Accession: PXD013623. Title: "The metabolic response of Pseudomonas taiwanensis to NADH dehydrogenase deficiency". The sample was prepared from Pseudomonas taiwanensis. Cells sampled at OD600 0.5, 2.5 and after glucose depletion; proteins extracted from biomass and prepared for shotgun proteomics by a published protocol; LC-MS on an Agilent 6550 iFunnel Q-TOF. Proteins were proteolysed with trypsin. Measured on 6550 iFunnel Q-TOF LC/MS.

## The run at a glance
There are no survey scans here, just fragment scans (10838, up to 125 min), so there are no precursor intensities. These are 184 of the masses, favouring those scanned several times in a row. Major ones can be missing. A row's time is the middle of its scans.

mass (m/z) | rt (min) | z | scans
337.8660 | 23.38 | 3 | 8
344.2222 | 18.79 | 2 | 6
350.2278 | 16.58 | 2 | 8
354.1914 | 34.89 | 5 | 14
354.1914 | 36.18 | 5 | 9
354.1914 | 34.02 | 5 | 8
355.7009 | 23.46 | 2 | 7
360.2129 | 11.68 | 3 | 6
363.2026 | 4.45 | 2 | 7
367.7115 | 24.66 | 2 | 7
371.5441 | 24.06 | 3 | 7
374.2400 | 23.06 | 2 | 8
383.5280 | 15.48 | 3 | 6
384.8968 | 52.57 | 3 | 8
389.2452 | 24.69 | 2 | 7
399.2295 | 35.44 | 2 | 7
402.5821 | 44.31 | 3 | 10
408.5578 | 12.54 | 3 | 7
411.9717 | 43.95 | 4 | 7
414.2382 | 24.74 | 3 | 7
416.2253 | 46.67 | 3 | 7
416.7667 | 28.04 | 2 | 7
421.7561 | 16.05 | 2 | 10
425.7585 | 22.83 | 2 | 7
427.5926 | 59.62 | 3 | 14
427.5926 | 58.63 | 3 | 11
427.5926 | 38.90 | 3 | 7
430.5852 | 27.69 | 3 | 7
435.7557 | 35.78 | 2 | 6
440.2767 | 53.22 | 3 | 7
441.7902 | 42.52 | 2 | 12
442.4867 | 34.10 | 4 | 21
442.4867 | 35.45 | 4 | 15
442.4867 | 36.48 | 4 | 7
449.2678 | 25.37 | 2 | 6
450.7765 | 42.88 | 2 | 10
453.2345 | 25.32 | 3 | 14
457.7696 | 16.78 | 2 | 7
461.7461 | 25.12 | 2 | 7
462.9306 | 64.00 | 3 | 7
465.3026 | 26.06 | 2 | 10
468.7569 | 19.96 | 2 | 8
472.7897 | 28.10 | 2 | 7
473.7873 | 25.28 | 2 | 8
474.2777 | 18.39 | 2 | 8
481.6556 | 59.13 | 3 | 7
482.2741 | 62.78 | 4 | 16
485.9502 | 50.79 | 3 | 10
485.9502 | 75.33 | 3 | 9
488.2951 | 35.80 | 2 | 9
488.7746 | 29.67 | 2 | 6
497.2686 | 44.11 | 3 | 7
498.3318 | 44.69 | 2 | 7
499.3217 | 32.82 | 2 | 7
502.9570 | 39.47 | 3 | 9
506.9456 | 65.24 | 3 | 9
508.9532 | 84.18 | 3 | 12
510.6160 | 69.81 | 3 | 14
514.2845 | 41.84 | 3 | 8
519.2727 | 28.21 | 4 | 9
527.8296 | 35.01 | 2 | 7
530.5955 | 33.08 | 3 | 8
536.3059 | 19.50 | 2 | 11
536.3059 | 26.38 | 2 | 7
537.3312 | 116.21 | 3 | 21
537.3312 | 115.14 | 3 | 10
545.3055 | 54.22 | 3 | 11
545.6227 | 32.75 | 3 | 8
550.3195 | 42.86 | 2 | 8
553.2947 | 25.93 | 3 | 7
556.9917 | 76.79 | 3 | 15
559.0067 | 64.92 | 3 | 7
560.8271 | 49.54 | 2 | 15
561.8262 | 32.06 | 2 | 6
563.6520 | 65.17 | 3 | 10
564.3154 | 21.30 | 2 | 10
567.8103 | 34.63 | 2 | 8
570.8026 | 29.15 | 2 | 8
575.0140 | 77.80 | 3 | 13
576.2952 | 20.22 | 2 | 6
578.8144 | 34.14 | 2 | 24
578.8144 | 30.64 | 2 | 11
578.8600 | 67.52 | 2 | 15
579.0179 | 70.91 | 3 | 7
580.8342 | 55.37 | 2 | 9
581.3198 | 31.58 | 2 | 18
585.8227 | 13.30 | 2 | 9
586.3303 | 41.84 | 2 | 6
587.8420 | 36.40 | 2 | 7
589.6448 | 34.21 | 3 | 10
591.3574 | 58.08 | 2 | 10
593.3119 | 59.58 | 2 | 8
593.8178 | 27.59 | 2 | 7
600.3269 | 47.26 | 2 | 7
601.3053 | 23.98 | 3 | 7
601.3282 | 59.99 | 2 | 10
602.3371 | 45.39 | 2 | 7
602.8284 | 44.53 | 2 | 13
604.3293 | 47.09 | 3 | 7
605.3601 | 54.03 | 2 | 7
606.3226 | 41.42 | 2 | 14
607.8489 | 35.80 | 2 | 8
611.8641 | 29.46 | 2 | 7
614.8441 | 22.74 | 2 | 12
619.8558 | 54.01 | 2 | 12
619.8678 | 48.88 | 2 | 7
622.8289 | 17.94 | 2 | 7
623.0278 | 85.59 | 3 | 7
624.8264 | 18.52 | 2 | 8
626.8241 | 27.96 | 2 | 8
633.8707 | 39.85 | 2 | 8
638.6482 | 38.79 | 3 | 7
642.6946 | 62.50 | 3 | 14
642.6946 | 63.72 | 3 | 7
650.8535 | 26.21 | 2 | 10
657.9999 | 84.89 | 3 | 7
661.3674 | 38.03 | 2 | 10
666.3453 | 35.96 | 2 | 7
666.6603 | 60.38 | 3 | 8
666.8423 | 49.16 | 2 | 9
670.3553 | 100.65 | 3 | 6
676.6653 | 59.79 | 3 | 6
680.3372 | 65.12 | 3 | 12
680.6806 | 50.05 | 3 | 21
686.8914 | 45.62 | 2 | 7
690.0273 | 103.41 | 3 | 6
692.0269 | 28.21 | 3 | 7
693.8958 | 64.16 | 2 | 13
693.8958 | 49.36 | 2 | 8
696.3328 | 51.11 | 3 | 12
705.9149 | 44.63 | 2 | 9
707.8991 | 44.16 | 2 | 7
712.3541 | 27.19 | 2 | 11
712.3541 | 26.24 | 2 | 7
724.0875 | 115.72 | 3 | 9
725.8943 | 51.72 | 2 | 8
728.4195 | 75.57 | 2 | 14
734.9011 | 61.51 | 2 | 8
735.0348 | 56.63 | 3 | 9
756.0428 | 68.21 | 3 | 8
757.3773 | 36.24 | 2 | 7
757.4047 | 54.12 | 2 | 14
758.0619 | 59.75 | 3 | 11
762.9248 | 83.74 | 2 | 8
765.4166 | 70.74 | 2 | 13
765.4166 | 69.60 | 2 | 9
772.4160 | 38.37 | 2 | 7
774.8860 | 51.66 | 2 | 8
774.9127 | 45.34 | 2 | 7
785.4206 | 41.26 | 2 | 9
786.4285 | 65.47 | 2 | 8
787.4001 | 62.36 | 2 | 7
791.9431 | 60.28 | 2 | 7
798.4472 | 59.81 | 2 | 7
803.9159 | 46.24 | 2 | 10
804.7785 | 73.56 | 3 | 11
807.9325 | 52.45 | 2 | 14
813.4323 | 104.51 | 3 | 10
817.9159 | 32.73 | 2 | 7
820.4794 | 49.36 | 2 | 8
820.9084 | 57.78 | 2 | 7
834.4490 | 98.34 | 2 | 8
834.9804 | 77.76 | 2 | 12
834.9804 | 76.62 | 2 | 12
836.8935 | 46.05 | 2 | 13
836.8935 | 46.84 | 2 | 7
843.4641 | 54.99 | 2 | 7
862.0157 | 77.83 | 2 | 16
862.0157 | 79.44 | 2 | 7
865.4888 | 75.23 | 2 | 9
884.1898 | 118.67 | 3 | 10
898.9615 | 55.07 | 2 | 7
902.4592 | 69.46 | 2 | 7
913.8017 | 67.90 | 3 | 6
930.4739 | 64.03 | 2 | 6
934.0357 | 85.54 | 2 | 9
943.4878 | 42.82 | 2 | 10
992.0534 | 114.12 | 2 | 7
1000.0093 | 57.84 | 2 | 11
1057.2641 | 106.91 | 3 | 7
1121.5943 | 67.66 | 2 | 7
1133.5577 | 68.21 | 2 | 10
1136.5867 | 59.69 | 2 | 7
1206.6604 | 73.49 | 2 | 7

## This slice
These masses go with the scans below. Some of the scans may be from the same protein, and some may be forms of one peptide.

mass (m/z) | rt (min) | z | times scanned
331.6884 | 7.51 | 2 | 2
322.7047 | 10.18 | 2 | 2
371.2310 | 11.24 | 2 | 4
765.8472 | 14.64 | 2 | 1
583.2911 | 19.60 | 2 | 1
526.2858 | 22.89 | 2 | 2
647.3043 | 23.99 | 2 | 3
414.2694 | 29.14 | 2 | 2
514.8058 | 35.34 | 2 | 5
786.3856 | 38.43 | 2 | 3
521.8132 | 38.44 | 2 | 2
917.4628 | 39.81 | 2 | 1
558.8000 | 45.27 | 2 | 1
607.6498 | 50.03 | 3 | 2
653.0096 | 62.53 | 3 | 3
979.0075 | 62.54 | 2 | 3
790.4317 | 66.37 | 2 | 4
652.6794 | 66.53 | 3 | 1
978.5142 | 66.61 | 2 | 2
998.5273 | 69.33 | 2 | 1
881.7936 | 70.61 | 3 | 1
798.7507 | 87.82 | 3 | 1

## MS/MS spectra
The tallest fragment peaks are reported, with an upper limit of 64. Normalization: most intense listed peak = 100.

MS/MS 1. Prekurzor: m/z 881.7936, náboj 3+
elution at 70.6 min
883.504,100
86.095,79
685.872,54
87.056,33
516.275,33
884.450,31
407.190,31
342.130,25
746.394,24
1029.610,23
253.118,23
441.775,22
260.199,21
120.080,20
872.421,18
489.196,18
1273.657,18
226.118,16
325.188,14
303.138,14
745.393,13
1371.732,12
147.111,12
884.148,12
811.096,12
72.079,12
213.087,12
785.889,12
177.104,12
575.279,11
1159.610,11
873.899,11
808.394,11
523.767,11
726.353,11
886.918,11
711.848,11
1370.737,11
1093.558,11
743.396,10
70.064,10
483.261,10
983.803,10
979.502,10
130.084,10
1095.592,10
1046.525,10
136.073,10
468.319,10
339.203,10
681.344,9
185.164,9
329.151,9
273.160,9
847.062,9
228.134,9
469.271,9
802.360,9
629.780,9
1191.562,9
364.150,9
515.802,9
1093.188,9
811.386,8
Best match: DKYPAGITAEINPDEFPNIQAVLK
Confidence: probable
What each peak is:
ion	m/z
imm(L/I)	86.095
y12^2+	685.872
imm(N)	87.056
b3	407.190
PDE internal	342.130
y9	1029.610
y8^2+	441.775
y2	260.199
imm(F)	120.080
b16-18^2+	872.421
PDEF internal	489.196
b12	1273.657
b2-18	226.118
INP internal	325.188
b7	745.393
y12 isotope	1371.732
y1	147.111
imm(V)	72.079
b5	575.279
b11	1159.610
b10^2+	523.767
y12	1370.737
imm(P)	70.064
y1-17	130.084
b10	1046.525
imm(Y)	136.073
PAGI internal	339.203

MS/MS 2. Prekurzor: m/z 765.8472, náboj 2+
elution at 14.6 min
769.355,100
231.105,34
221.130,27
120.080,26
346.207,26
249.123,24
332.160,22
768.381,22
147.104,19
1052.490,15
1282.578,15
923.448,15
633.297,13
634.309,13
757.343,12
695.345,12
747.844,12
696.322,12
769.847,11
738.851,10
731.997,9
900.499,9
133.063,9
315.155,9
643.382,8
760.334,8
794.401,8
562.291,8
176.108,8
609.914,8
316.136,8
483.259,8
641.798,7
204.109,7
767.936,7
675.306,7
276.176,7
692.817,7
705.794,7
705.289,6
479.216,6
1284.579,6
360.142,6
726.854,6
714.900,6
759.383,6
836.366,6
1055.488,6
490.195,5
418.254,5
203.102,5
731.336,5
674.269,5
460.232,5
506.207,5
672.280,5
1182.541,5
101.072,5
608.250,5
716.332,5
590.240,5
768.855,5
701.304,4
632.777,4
Best match: FTTEEEVDYAAQK
Confidence: confident
What each peak is:
ion	m/z
a2	221.130
imm(F)	120.080
y3	346.207
b2	249.123
b3-18	332.160
y9	1052.490
y11	1282.578
y8	923.448
prec-17^2+	757.343
y6	695.345
y7	794.401
y11^2+	641.798
b4	479.216
TEE internal	360.142
b7	836.366
imm(Q)	101.072
b5	608.250
b5-18	590.240
y11-18^2+	632.777

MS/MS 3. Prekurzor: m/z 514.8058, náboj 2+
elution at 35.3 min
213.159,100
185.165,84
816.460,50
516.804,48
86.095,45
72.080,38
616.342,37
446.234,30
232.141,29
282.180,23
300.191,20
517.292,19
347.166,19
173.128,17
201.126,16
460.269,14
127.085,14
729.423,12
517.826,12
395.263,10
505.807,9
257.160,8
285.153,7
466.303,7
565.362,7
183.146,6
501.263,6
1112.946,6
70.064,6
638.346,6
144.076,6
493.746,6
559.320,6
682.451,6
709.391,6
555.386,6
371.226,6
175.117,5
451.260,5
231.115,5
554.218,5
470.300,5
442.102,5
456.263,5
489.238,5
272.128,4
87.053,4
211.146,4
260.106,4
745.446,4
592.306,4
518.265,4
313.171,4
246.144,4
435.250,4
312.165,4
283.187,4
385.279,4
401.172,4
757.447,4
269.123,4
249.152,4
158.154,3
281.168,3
Best match: VLSLGLVDGR
Confidence: confident
What each peak is:
ion	m/z
b2	213.159
a2	185.165
y8	816.460
imm(L/I)	86.095
imm(V)	72.080
y6	616.342
y4	446.234
y2	232.141
b3-18	282.180
b3	300.191
y3	347.166
y7	729.423
b4-18	395.263
prec-18^2+	505.807
b6-18	565.362
y5	559.320
b7	682.451
LSLG internal	371.226
y1	175.117
b5	470.300
y9-18^2+	456.263

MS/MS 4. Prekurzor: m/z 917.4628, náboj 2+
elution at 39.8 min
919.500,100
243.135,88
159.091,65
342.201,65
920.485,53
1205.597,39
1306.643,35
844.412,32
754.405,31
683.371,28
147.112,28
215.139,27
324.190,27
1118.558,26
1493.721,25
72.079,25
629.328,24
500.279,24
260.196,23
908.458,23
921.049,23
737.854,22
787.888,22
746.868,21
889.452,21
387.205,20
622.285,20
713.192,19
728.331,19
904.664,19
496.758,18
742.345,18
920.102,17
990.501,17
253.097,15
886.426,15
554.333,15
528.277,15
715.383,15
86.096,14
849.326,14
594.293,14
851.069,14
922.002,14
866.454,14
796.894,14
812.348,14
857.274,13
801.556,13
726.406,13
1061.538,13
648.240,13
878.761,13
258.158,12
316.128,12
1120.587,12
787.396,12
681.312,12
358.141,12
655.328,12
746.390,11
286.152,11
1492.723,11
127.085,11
Best match: EIVWTSGATESDNLALK
Confidence: confident
What each peak is:
ion	m/z
b2	243.135
imm(W)	159.091
b3	342.201
y12	1205.597
y13	1306.643
b8	844.412
y1	147.112
a2	215.139
b3-18	324.190
y11	1118.558
imm(V)	72.079
b5	629.328
y2	260.196
prec-18^2+	908.458
y14-18^2+	737.854
y15-17^2+	787.888
y14^2+	746.868
y8	889.452
y9	990.501
b4	528.277
imm(L/I)	86.096
y12-18^2+	594.293
y10	1061.538
VW-28 internal	258.158
y15-18^2+	787.396
VW internal	286.152
y14	1492.723

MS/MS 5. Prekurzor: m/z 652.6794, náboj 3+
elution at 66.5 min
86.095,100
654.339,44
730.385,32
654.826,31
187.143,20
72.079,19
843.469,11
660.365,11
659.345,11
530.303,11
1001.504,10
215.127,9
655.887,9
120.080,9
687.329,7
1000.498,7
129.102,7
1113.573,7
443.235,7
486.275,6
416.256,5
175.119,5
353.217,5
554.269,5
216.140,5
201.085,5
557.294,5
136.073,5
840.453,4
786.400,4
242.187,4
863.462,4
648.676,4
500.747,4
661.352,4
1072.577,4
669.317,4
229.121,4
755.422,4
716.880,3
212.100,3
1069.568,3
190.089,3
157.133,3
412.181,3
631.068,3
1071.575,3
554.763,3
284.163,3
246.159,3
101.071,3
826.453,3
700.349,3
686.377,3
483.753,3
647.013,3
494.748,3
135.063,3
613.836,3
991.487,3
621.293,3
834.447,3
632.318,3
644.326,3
Best match: TLGEASQVVDLLAENGLAR
Confidence: confident
What each peak is:
ion	m/z
imm(L/I)	86.095
y7	730.385
a2	187.143
imm(V)	72.079
y8	843.469
y6	659.345
y5	530.303
b7	687.329
b10	1000.498
b11	1113.573
y4	416.256
y1	175.119
EA internal	201.085
b8	786.400
y10 isotope	1072.577
b7-18	669.317
y10	1071.575
y2	246.159
imm(Q)	101.071
y8-17	826.453
prec-17^3+	647.013

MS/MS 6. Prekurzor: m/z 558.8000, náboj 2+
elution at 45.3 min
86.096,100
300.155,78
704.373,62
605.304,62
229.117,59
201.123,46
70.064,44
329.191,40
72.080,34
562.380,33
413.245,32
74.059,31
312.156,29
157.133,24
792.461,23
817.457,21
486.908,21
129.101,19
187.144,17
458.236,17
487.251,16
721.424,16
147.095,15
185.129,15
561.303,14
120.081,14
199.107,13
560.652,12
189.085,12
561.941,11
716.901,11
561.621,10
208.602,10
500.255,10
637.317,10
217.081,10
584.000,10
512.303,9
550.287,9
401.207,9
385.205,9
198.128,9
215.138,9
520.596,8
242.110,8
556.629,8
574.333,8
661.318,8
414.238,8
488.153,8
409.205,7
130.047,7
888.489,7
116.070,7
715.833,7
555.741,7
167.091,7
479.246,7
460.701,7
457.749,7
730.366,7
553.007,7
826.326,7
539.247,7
Best match: DLALVFEPGR
Confidence: confident
What each peak is:
ion	m/z
imm(L/I)	86.096
b3	300.155
y6	704.373
y5	605.304
b2	229.117
a2	201.123
imm(P)	70.064
y3	329.191
imm(V)	72.080
b4	413.245
LA-28 internal	157.133
y7	817.457
y4	458.236
LA internal	185.129
imm(F)	120.081
b5	512.303
prec-17^2+	550.287
y8	888.489

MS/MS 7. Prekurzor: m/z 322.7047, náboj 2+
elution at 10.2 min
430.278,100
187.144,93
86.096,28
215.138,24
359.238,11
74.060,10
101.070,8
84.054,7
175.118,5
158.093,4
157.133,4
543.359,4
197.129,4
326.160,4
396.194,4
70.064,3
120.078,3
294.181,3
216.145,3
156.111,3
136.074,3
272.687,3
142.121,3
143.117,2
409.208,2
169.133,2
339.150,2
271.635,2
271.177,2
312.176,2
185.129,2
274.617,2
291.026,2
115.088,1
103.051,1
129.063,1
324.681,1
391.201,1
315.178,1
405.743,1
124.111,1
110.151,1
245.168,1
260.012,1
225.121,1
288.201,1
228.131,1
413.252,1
Best match: none found

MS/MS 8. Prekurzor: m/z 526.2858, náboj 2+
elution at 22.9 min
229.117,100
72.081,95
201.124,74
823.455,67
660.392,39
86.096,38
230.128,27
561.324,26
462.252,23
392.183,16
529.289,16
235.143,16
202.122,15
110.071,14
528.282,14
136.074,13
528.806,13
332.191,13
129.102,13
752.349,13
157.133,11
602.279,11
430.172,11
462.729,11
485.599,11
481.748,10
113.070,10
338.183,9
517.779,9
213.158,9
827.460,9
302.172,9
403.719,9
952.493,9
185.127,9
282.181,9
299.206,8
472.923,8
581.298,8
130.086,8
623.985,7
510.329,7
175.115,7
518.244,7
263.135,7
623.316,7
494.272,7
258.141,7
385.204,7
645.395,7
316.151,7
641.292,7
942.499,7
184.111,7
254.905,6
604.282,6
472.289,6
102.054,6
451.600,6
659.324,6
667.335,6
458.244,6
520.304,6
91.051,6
Best match: VEYVVSLDK
Confidence: confident
What each peak is:
ion	m/z
b2	229.117
imm(V)	72.081
a2	201.124
y7	823.455
y6	660.392
imm(L/I)	86.096
y5	561.324
y4	462.252
b3	392.183
imm(Y)	136.074
y1-18	129.102
prec-17^2+	517.779
y7-17^2+	403.719
y8	952.493
y1-17	130.086
SLD internal	316.151
imm(E)	102.054

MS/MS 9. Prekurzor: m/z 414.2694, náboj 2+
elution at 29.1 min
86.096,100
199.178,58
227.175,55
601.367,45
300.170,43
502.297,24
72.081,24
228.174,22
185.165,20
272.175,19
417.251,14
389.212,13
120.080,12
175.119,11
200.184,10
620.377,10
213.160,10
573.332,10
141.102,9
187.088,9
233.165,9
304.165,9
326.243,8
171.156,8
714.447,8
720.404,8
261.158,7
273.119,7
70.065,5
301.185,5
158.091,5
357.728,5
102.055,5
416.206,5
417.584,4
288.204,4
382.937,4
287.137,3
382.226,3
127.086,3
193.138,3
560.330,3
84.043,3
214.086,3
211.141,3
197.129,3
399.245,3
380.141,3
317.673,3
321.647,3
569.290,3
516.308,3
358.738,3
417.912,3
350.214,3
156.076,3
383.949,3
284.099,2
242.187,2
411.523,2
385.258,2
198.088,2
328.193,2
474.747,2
Best match: LLVLVDR
Confidence: probable
What each peak is:
ion	m/z
imm(L/I)	86.096
a2	199.178
b2	227.175
y5	601.367
y4	502.297
imm(V)	72.081
LV-28 internal	185.165
y3	389.212
y1	175.119
LV internal	213.160
b3	326.243
y6	714.447
y2-17	273.119
y5^2+	301.185
y1-17	158.091
y6^2+	357.728

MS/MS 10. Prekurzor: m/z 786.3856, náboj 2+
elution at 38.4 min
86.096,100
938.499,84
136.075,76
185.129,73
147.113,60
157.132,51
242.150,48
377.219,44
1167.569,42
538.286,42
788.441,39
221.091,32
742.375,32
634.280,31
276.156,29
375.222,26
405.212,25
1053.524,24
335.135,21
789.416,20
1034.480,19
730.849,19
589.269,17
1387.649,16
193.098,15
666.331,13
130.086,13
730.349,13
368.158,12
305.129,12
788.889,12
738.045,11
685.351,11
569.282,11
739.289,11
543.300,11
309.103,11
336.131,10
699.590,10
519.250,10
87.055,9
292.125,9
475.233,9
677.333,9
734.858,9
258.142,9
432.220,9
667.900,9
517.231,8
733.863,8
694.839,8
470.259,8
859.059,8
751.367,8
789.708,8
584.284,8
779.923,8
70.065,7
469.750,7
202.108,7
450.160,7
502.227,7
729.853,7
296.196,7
Best match: IAGYNDPVGFYVEK
Confidence: confident
What each peak is:
ion	m/z
imm(L/I)	86.096
y8	938.499
imm(Y)	136.075
b2	185.129
y1	147.113
a2	157.132
b3	242.150
a4	377.219
y10	1167.569
y4	538.286
GY internal	221.091
y6	742.375
b6	634.280
y2	276.156
y3	375.222
b4	405.212
y9	1053.524
GYN internal	335.135
b10	1034.480
y12	1387.649
GY-28 internal	193.098
y1-17	130.086
GFY internal	368.158
y5	685.351
b5	519.250
imm(N)	87.055
y2-18	258.142
y10^2+	584.284
imm(P)	70.065
y8^2+	469.750
GYND internal	450.160
b5-17	502.227
y13^2+	729.853

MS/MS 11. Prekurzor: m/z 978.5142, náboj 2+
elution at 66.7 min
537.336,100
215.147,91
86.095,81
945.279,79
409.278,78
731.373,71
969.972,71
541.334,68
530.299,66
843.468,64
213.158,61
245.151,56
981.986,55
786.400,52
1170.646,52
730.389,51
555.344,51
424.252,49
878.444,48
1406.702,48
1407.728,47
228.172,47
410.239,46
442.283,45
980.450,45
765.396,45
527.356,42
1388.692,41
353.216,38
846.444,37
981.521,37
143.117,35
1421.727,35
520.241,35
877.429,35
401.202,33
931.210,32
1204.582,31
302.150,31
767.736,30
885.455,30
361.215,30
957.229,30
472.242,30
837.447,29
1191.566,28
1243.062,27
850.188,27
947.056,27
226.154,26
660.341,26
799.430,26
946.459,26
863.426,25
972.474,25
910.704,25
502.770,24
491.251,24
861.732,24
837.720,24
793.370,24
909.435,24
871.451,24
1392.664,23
The same neutral mass as scan 5, at another charge and at about the same time. Recurring here: scan 5's b8, y5, y7 and y8.
Best match: TLGEASQVVDLLAENGLAR
Confidence: probable
What each peak is:
ion	m/z
imm(L/I)	86.095
y5	530.299
y8	843.468
b8	786.400
y11	1170.646
y7	730.389
b4	401.202
b9	885.455
b5	472.242
y17^2+	871.451

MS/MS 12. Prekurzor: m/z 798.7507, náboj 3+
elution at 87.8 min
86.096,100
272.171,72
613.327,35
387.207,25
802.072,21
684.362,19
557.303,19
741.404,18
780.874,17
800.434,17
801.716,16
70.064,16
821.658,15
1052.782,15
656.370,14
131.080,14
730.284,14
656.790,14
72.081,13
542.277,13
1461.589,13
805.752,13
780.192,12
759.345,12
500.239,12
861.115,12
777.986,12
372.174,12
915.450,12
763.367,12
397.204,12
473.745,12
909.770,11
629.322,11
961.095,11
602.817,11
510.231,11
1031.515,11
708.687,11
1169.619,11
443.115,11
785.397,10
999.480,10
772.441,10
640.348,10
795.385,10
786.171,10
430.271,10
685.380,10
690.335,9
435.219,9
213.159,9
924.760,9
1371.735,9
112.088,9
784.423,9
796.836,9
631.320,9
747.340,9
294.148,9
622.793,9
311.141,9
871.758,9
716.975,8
Best match: IGTAQEQEAAIIAALEEVGLDPR
Confidence: possible
What each peak is:
ion	m/z
imm(L/I)	86.096
y2	272.171
y5	557.303
imm(P)	70.064
y6	656.370
imm(V)	72.081
LEE internal	372.174
y11	1169.619
b10	999.480
imm(R-17)	112.088

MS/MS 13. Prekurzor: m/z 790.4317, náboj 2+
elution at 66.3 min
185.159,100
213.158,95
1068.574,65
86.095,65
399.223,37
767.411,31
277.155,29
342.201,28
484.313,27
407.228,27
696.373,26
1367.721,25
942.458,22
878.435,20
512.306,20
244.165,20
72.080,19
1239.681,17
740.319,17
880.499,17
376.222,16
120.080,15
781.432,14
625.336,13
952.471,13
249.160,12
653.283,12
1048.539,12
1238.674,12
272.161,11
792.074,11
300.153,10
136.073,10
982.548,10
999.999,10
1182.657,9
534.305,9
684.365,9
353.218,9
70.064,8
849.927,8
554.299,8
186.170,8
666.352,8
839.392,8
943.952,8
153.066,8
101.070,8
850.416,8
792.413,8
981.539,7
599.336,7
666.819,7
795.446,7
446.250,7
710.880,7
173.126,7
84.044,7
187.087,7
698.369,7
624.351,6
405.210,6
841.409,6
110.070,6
Best match: LVEGISTLAAAFYPK
Confidence: confident
What each peak is:
ion	m/z
b2	213.158
y10	1068.574
imm(L/I)	86.095
b4	399.223
y7	767.411
b3	342.201
a5	484.313
y3	407.228
y6	696.373
y13	1367.721
b5	512.306
y2	244.165
imm(V)	72.080
y12 isotope	1239.681
y8	880.499
imm(F)	120.080
prec-18^2+	781.432
y5	625.336
y12	1238.674
EGI internal	300.153
imm(Y)	136.073
y13^2+	684.365
imm(P)	70.064
y4	554.299
y9	981.539
b6	599.336
b8-18	795.446
imm(E-18)	84.044

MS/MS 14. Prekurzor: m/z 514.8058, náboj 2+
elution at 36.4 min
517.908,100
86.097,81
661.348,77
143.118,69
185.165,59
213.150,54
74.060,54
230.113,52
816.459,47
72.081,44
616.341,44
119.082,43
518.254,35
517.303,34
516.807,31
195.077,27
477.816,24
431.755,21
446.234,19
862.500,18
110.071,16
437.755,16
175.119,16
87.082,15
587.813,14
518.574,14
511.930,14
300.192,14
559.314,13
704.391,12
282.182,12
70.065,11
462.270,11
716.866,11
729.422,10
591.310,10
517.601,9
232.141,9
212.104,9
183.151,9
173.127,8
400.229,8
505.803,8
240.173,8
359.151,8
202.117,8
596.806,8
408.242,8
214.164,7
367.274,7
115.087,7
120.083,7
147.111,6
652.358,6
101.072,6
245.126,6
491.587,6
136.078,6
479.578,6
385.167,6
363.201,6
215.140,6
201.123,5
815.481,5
Same precursor as scan 3. Recurring here: that scan's b3, y1, y2, y4, y6, y7 and y8.
Best match: VLSLGLVDGR
Confidence: confident
What each peak is:
ion	m/z
imm(L/I)	86.097
a2	185.165
y8	816.459
imm(V)	72.081
y6	616.341
y4	446.234
y1	175.119
b3	300.192
b3-18	282.182
y7	729.422
y2	232.141
prec-18^2+	505.803

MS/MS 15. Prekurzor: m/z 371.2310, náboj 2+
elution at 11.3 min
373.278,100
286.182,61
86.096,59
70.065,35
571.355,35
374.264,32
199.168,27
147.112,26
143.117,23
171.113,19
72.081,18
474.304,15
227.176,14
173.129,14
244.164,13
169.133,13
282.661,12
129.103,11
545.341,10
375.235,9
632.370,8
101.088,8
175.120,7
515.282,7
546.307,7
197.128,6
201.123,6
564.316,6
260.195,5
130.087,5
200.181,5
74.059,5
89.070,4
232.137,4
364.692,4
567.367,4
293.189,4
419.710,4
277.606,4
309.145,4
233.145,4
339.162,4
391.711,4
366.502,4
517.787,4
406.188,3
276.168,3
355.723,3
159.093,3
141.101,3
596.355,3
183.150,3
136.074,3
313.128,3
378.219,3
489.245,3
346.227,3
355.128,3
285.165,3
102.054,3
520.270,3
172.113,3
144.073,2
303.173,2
Best match: VAPVSLR
Confidence: possible
What each peak is:
ion	m/z
y5^2+	286.182
imm(L/I)	86.096
imm(P)	70.065
y5	571.355
a2	143.117
b2	171.113
imm(V)	72.081
y4	474.304
y3	375.235
y1	175.120

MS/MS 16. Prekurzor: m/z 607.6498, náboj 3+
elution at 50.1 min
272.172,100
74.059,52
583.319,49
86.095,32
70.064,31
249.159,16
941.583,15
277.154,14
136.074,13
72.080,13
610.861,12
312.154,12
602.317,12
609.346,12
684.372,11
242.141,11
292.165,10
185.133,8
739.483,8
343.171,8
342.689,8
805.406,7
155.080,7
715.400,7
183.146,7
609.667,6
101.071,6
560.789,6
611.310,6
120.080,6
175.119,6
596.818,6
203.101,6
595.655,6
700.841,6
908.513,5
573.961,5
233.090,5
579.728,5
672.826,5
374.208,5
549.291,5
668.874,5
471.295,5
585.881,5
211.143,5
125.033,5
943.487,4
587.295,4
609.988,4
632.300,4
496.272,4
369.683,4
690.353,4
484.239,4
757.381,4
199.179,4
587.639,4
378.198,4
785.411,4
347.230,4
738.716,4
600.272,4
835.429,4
Best match: LPIYLDYSATTPVDPR
Confidence: confident
What each peak is:
ion	m/z
y2	272.172
imm(T)	74.059
y5	583.319
imm(L/I)	86.095
imm(P)	70.064
IY-28 internal	249.159
IY internal	277.154
imm(Y)	136.074
imm(V)	72.080
PVD internal	312.154
PIYLD internal	602.317
y6	684.372
y5^2+	292.165
y6^2+	342.689
b6	715.400
a2	183.146
y1	175.119
TT internal	203.101
PIY internal	374.208
b2	211.143
y9	943.487
y7	785.411

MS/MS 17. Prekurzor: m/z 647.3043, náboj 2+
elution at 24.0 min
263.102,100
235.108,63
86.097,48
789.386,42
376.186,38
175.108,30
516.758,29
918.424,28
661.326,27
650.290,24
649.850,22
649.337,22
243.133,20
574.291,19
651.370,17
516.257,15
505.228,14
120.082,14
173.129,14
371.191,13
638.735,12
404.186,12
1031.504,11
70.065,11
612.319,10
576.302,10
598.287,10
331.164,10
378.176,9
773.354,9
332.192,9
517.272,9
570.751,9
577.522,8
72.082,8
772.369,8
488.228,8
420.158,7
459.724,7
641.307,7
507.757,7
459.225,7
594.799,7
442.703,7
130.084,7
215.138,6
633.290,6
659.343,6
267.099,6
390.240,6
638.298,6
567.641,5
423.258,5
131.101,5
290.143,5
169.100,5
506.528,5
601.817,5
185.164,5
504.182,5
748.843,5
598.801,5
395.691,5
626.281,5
Best match: DFLEQSGLNDR
Confidence: confident
What each peak is:
ion	m/z
b2	263.102
a2	235.108
imm(L/I)	86.097
y7	789.386
b3	376.186
y8	918.424
y6	661.326
LE internal	243.133
y5	574.291
y9^2+	516.257
b4	505.228
imm(F)	120.082
LEQ internal	371.191
y3	404.186
y9	1031.504
y6^2+	331.164
y4	517.272
y7-17	772.369
y8^2+	459.724
LE-28 internal	215.138
b5	633.290
prec-18^2+	638.298
y2	290.143

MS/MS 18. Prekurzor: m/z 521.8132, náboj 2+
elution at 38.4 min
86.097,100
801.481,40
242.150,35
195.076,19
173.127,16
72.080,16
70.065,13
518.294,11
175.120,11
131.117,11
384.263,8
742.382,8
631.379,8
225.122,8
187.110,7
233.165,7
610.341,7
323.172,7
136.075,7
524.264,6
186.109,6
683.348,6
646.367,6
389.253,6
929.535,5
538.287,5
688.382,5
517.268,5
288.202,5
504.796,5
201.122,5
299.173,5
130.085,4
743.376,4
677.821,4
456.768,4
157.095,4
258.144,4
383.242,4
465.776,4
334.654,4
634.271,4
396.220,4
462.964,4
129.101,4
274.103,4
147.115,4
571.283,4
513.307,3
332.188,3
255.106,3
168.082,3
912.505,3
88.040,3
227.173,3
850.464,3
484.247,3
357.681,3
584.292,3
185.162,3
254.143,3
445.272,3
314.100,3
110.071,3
Best match: LQGLLETLR
Confidence: confident
What each peak is:
ion	m/z
imm(L/I)	86.097
y7	801.481
b2	242.150
y4	518.294
y1	175.120
y5	631.379
b2-17	225.122
y3	389.253
y8	929.535
y2	288.202
b3	299.173
y8-17^2+	456.768
prec-17^2+	513.307
y8-17	912.505

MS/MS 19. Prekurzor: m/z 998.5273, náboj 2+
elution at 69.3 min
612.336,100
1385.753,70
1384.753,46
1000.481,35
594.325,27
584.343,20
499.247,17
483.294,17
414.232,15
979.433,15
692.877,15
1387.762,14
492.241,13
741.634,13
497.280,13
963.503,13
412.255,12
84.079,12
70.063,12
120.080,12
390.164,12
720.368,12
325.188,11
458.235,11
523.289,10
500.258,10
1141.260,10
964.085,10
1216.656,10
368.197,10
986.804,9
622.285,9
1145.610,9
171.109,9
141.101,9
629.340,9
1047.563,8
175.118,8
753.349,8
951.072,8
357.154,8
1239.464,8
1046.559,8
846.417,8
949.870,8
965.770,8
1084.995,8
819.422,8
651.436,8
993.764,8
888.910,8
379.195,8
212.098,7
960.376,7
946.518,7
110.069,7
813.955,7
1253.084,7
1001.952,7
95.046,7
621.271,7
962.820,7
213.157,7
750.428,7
Best match: GLAEAGLPAAVVQVVETTDR
Confidence: probable
What each peak is:
ion	m/z
b7	612.336
y13 isotope	1385.753
y13	1384.753
b7-18	594.325
a7	584.343
b6	499.247
y13^2+	692.877
y4	492.241
imm(P)	70.063
y11	1216.656
y10	1145.610
b2	171.109
y9 isotope	1047.563
y1	175.118
y9	1046.559
y7	819.422

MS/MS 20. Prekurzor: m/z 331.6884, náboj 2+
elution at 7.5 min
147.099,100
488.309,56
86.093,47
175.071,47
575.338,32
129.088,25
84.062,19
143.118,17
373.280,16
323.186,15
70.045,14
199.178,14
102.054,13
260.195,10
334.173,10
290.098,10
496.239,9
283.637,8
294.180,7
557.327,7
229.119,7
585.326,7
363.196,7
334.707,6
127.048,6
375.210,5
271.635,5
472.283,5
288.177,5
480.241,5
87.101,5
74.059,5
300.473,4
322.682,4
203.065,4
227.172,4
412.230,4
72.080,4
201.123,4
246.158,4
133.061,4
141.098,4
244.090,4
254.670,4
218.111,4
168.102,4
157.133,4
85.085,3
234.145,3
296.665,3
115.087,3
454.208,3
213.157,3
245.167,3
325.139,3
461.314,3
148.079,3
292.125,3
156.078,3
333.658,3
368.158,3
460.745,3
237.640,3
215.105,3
Best match: no peptide assigned

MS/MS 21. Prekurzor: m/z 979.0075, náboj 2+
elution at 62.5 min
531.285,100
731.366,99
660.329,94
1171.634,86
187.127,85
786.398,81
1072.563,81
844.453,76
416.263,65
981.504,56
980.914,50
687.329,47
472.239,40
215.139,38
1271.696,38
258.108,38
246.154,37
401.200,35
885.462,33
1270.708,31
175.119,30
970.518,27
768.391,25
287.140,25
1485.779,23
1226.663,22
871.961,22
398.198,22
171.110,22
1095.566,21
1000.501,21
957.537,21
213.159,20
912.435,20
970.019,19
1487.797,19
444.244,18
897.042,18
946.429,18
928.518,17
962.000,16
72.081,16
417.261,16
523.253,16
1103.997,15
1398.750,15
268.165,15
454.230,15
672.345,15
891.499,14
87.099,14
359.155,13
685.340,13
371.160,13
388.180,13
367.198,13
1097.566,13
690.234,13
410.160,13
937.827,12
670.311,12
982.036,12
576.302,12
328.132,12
Compared with scan 5, this peptide measures about 0.98 Da heavier. Shared peaks include scan 5's b7, b8, b10, y1, y2 and y4. Moved by the same mass: that scan's y5 to 531.285, y6 to 660.329, y7 to 731.366, y8 to 844.453, y10 to 1072.563.
Best match: TLGEASQVVDLLAEN(deam)GLAR
Confidence: confident
What each peak is:
ion	m/z
y5	531.285
y7	731.366
y6	660.329
y11	1171.634
b8	786.398
y10	1072.563
y8	844.453
y4	416.263
b7	687.329
b5	472.239
b2	215.139
GEA internal	258.108
y2	246.154
b4	401.200
b9	885.462
y12	1270.708
y1	175.119
prec-17^2+	970.518
b8-18	768.391
y14	1485.779
b12	1226.663
y17^2+	871.961
b11-18	1095.566
b10	1000.501
y9	957.537
prec-18^2+	970.019
a5	444.244
imm(V)	72.081
y13	1398.750
b5-18	454.230
b7-17	670.311

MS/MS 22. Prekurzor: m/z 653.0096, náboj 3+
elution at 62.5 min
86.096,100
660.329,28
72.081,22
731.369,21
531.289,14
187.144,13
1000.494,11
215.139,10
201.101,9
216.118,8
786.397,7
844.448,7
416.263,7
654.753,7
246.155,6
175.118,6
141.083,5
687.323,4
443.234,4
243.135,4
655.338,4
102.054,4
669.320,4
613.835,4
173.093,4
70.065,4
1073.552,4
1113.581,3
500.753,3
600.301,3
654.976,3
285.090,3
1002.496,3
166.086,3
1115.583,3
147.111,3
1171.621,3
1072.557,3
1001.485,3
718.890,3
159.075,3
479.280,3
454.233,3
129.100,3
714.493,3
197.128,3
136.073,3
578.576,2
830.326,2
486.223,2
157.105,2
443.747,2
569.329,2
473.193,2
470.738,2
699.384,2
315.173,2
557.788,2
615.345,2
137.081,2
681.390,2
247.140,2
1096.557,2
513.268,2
The same neutral mass as scan 21, in a different charge state and at about the same time. The peaks in common include scan 21's y2, y4, y5, y6, y7, y8, y10 and y11.
Best match: TLGEASQVVDLLAEN(deam)GLAR
Confidence: confident
What each peak is:
ion	m/z
imm(L/I)	86.096
y6	660.329
imm(V)	72.081
y7	731.369
y5	531.289
a2	187.144
b10	1000.494
b2	215.139
b8	786.397
y8	844.448
y4	416.263
y2	246.155
y1	175.118
b7	687.323
imm(E)	102.054
b7-18	669.320
y10 isotope	1073.552
b11	1113.581
y11	1171.621
y10	1072.557
AS internal	159.075
y9^2+	479.280
b5-18	454.233
b2-18	197.128
b11-17	1096.557

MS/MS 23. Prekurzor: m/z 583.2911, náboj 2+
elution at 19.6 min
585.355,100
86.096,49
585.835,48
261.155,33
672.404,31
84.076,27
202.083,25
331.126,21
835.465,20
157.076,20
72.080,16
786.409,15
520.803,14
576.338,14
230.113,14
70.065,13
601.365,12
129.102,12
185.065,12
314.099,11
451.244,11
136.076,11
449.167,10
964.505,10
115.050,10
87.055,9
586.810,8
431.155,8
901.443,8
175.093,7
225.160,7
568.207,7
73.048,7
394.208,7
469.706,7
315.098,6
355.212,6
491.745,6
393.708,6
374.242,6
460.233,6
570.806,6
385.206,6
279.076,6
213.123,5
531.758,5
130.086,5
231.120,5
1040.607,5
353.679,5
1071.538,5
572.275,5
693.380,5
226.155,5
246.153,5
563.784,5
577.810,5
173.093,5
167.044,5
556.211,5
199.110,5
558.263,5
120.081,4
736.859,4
Best match: SNEYANLIGGK
Confidence: confident
What each peak is:
ion	m/z
imm(L/I)	86.096
y3	261.155
y7	672.404
b2	202.083
b3	331.126
y8	835.465
y6	601.365
y1-18	129.102
b3-17	314.099
imm(Y)	136.076
y9	964.505
imm(N)	87.055
y4	374.242
y1-17	130.086

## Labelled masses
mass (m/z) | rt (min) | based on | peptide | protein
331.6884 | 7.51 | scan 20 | no label | -
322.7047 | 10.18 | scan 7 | no label | -
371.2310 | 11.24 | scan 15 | VAPVSLR (only a guess) | lysA, if the peptide is right
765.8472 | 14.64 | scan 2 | FTTEEEVDYAAQK | iscS
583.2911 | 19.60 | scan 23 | SNEYANLIGGK | ppsA
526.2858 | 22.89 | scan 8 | VEYVVSLDK | ppsA
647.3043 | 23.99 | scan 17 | DFLEQSGLNDR | ppsA
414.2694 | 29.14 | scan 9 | LLVLVDR | lysA
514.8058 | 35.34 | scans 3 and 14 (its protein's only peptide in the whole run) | VLSLGLVDGR | 5-methyltetrahydropteroyltriglutamate--homocysteine methyltransferase (A0A7L9GLV4) (rests on one peptide)
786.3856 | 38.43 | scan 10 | IAGYNDPVGFYVEK | ppsA
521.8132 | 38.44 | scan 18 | LQGLLETLR | trpE
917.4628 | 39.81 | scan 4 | EIVWTSGATESDNLALK | iscS
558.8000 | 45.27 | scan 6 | DLALVFEPGR | lysA
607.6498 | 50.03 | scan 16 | LPIYLDYSATTPVDPR | iscS
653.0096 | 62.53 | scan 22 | TLGEASQVVDLLAEN(deam)GLAR | ppsA
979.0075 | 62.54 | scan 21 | TLGEASQVVDLLAEN(deam)GLAR | ppsA
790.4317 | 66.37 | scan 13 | LVEGISTLAAAFYPK | ppsA
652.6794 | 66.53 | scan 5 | TLGEASQVVDLLAENGLAR | ppsA
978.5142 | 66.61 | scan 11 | TLGEASQVVDLLAENGLAR | ppsA
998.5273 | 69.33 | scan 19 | GLAEAGLPAAVVQVVETTDR | proA
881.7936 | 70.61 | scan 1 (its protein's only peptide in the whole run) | DKYPAGITAEINPDEFPNIQAVLK | Long-chain-fatty-acid--CoA ligase (A0A7L9GFS9) (rests on one peptide)
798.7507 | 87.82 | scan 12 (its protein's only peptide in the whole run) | IGTAQEQEAAIIAALEEVGLDPR (uncertain) | ABC transporter ATP-binding protein (A0ABR6VFP4), if the peptide is right (rests on one peptide)

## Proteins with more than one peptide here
- Scans 2, 4 and 16: 3 peptides of Cysteine desulfurase IscS (iscS, A0A7L9GGU3). These scans cover residues 3-18, 68-84 and 360-372 of its 404 residues.
- Scans 5, 8, 10, 11, 13, 17, 21, 22 and 23: 6 peptides of Phosphoenolpyruvate synthase (ppsA, A0ABR6VF47). These scans cover residues 2-10, 53-63, 542-570, 581-591 and 647-665 of its 791 residues.
- Scans 6 and 9: 2 peptides of Diaminopimelate decarboxylase (lysA, A0ABR6VD46). These scans cover residues 217-223 and 267-276 of its 415 residues. Scan 15 may belong here too.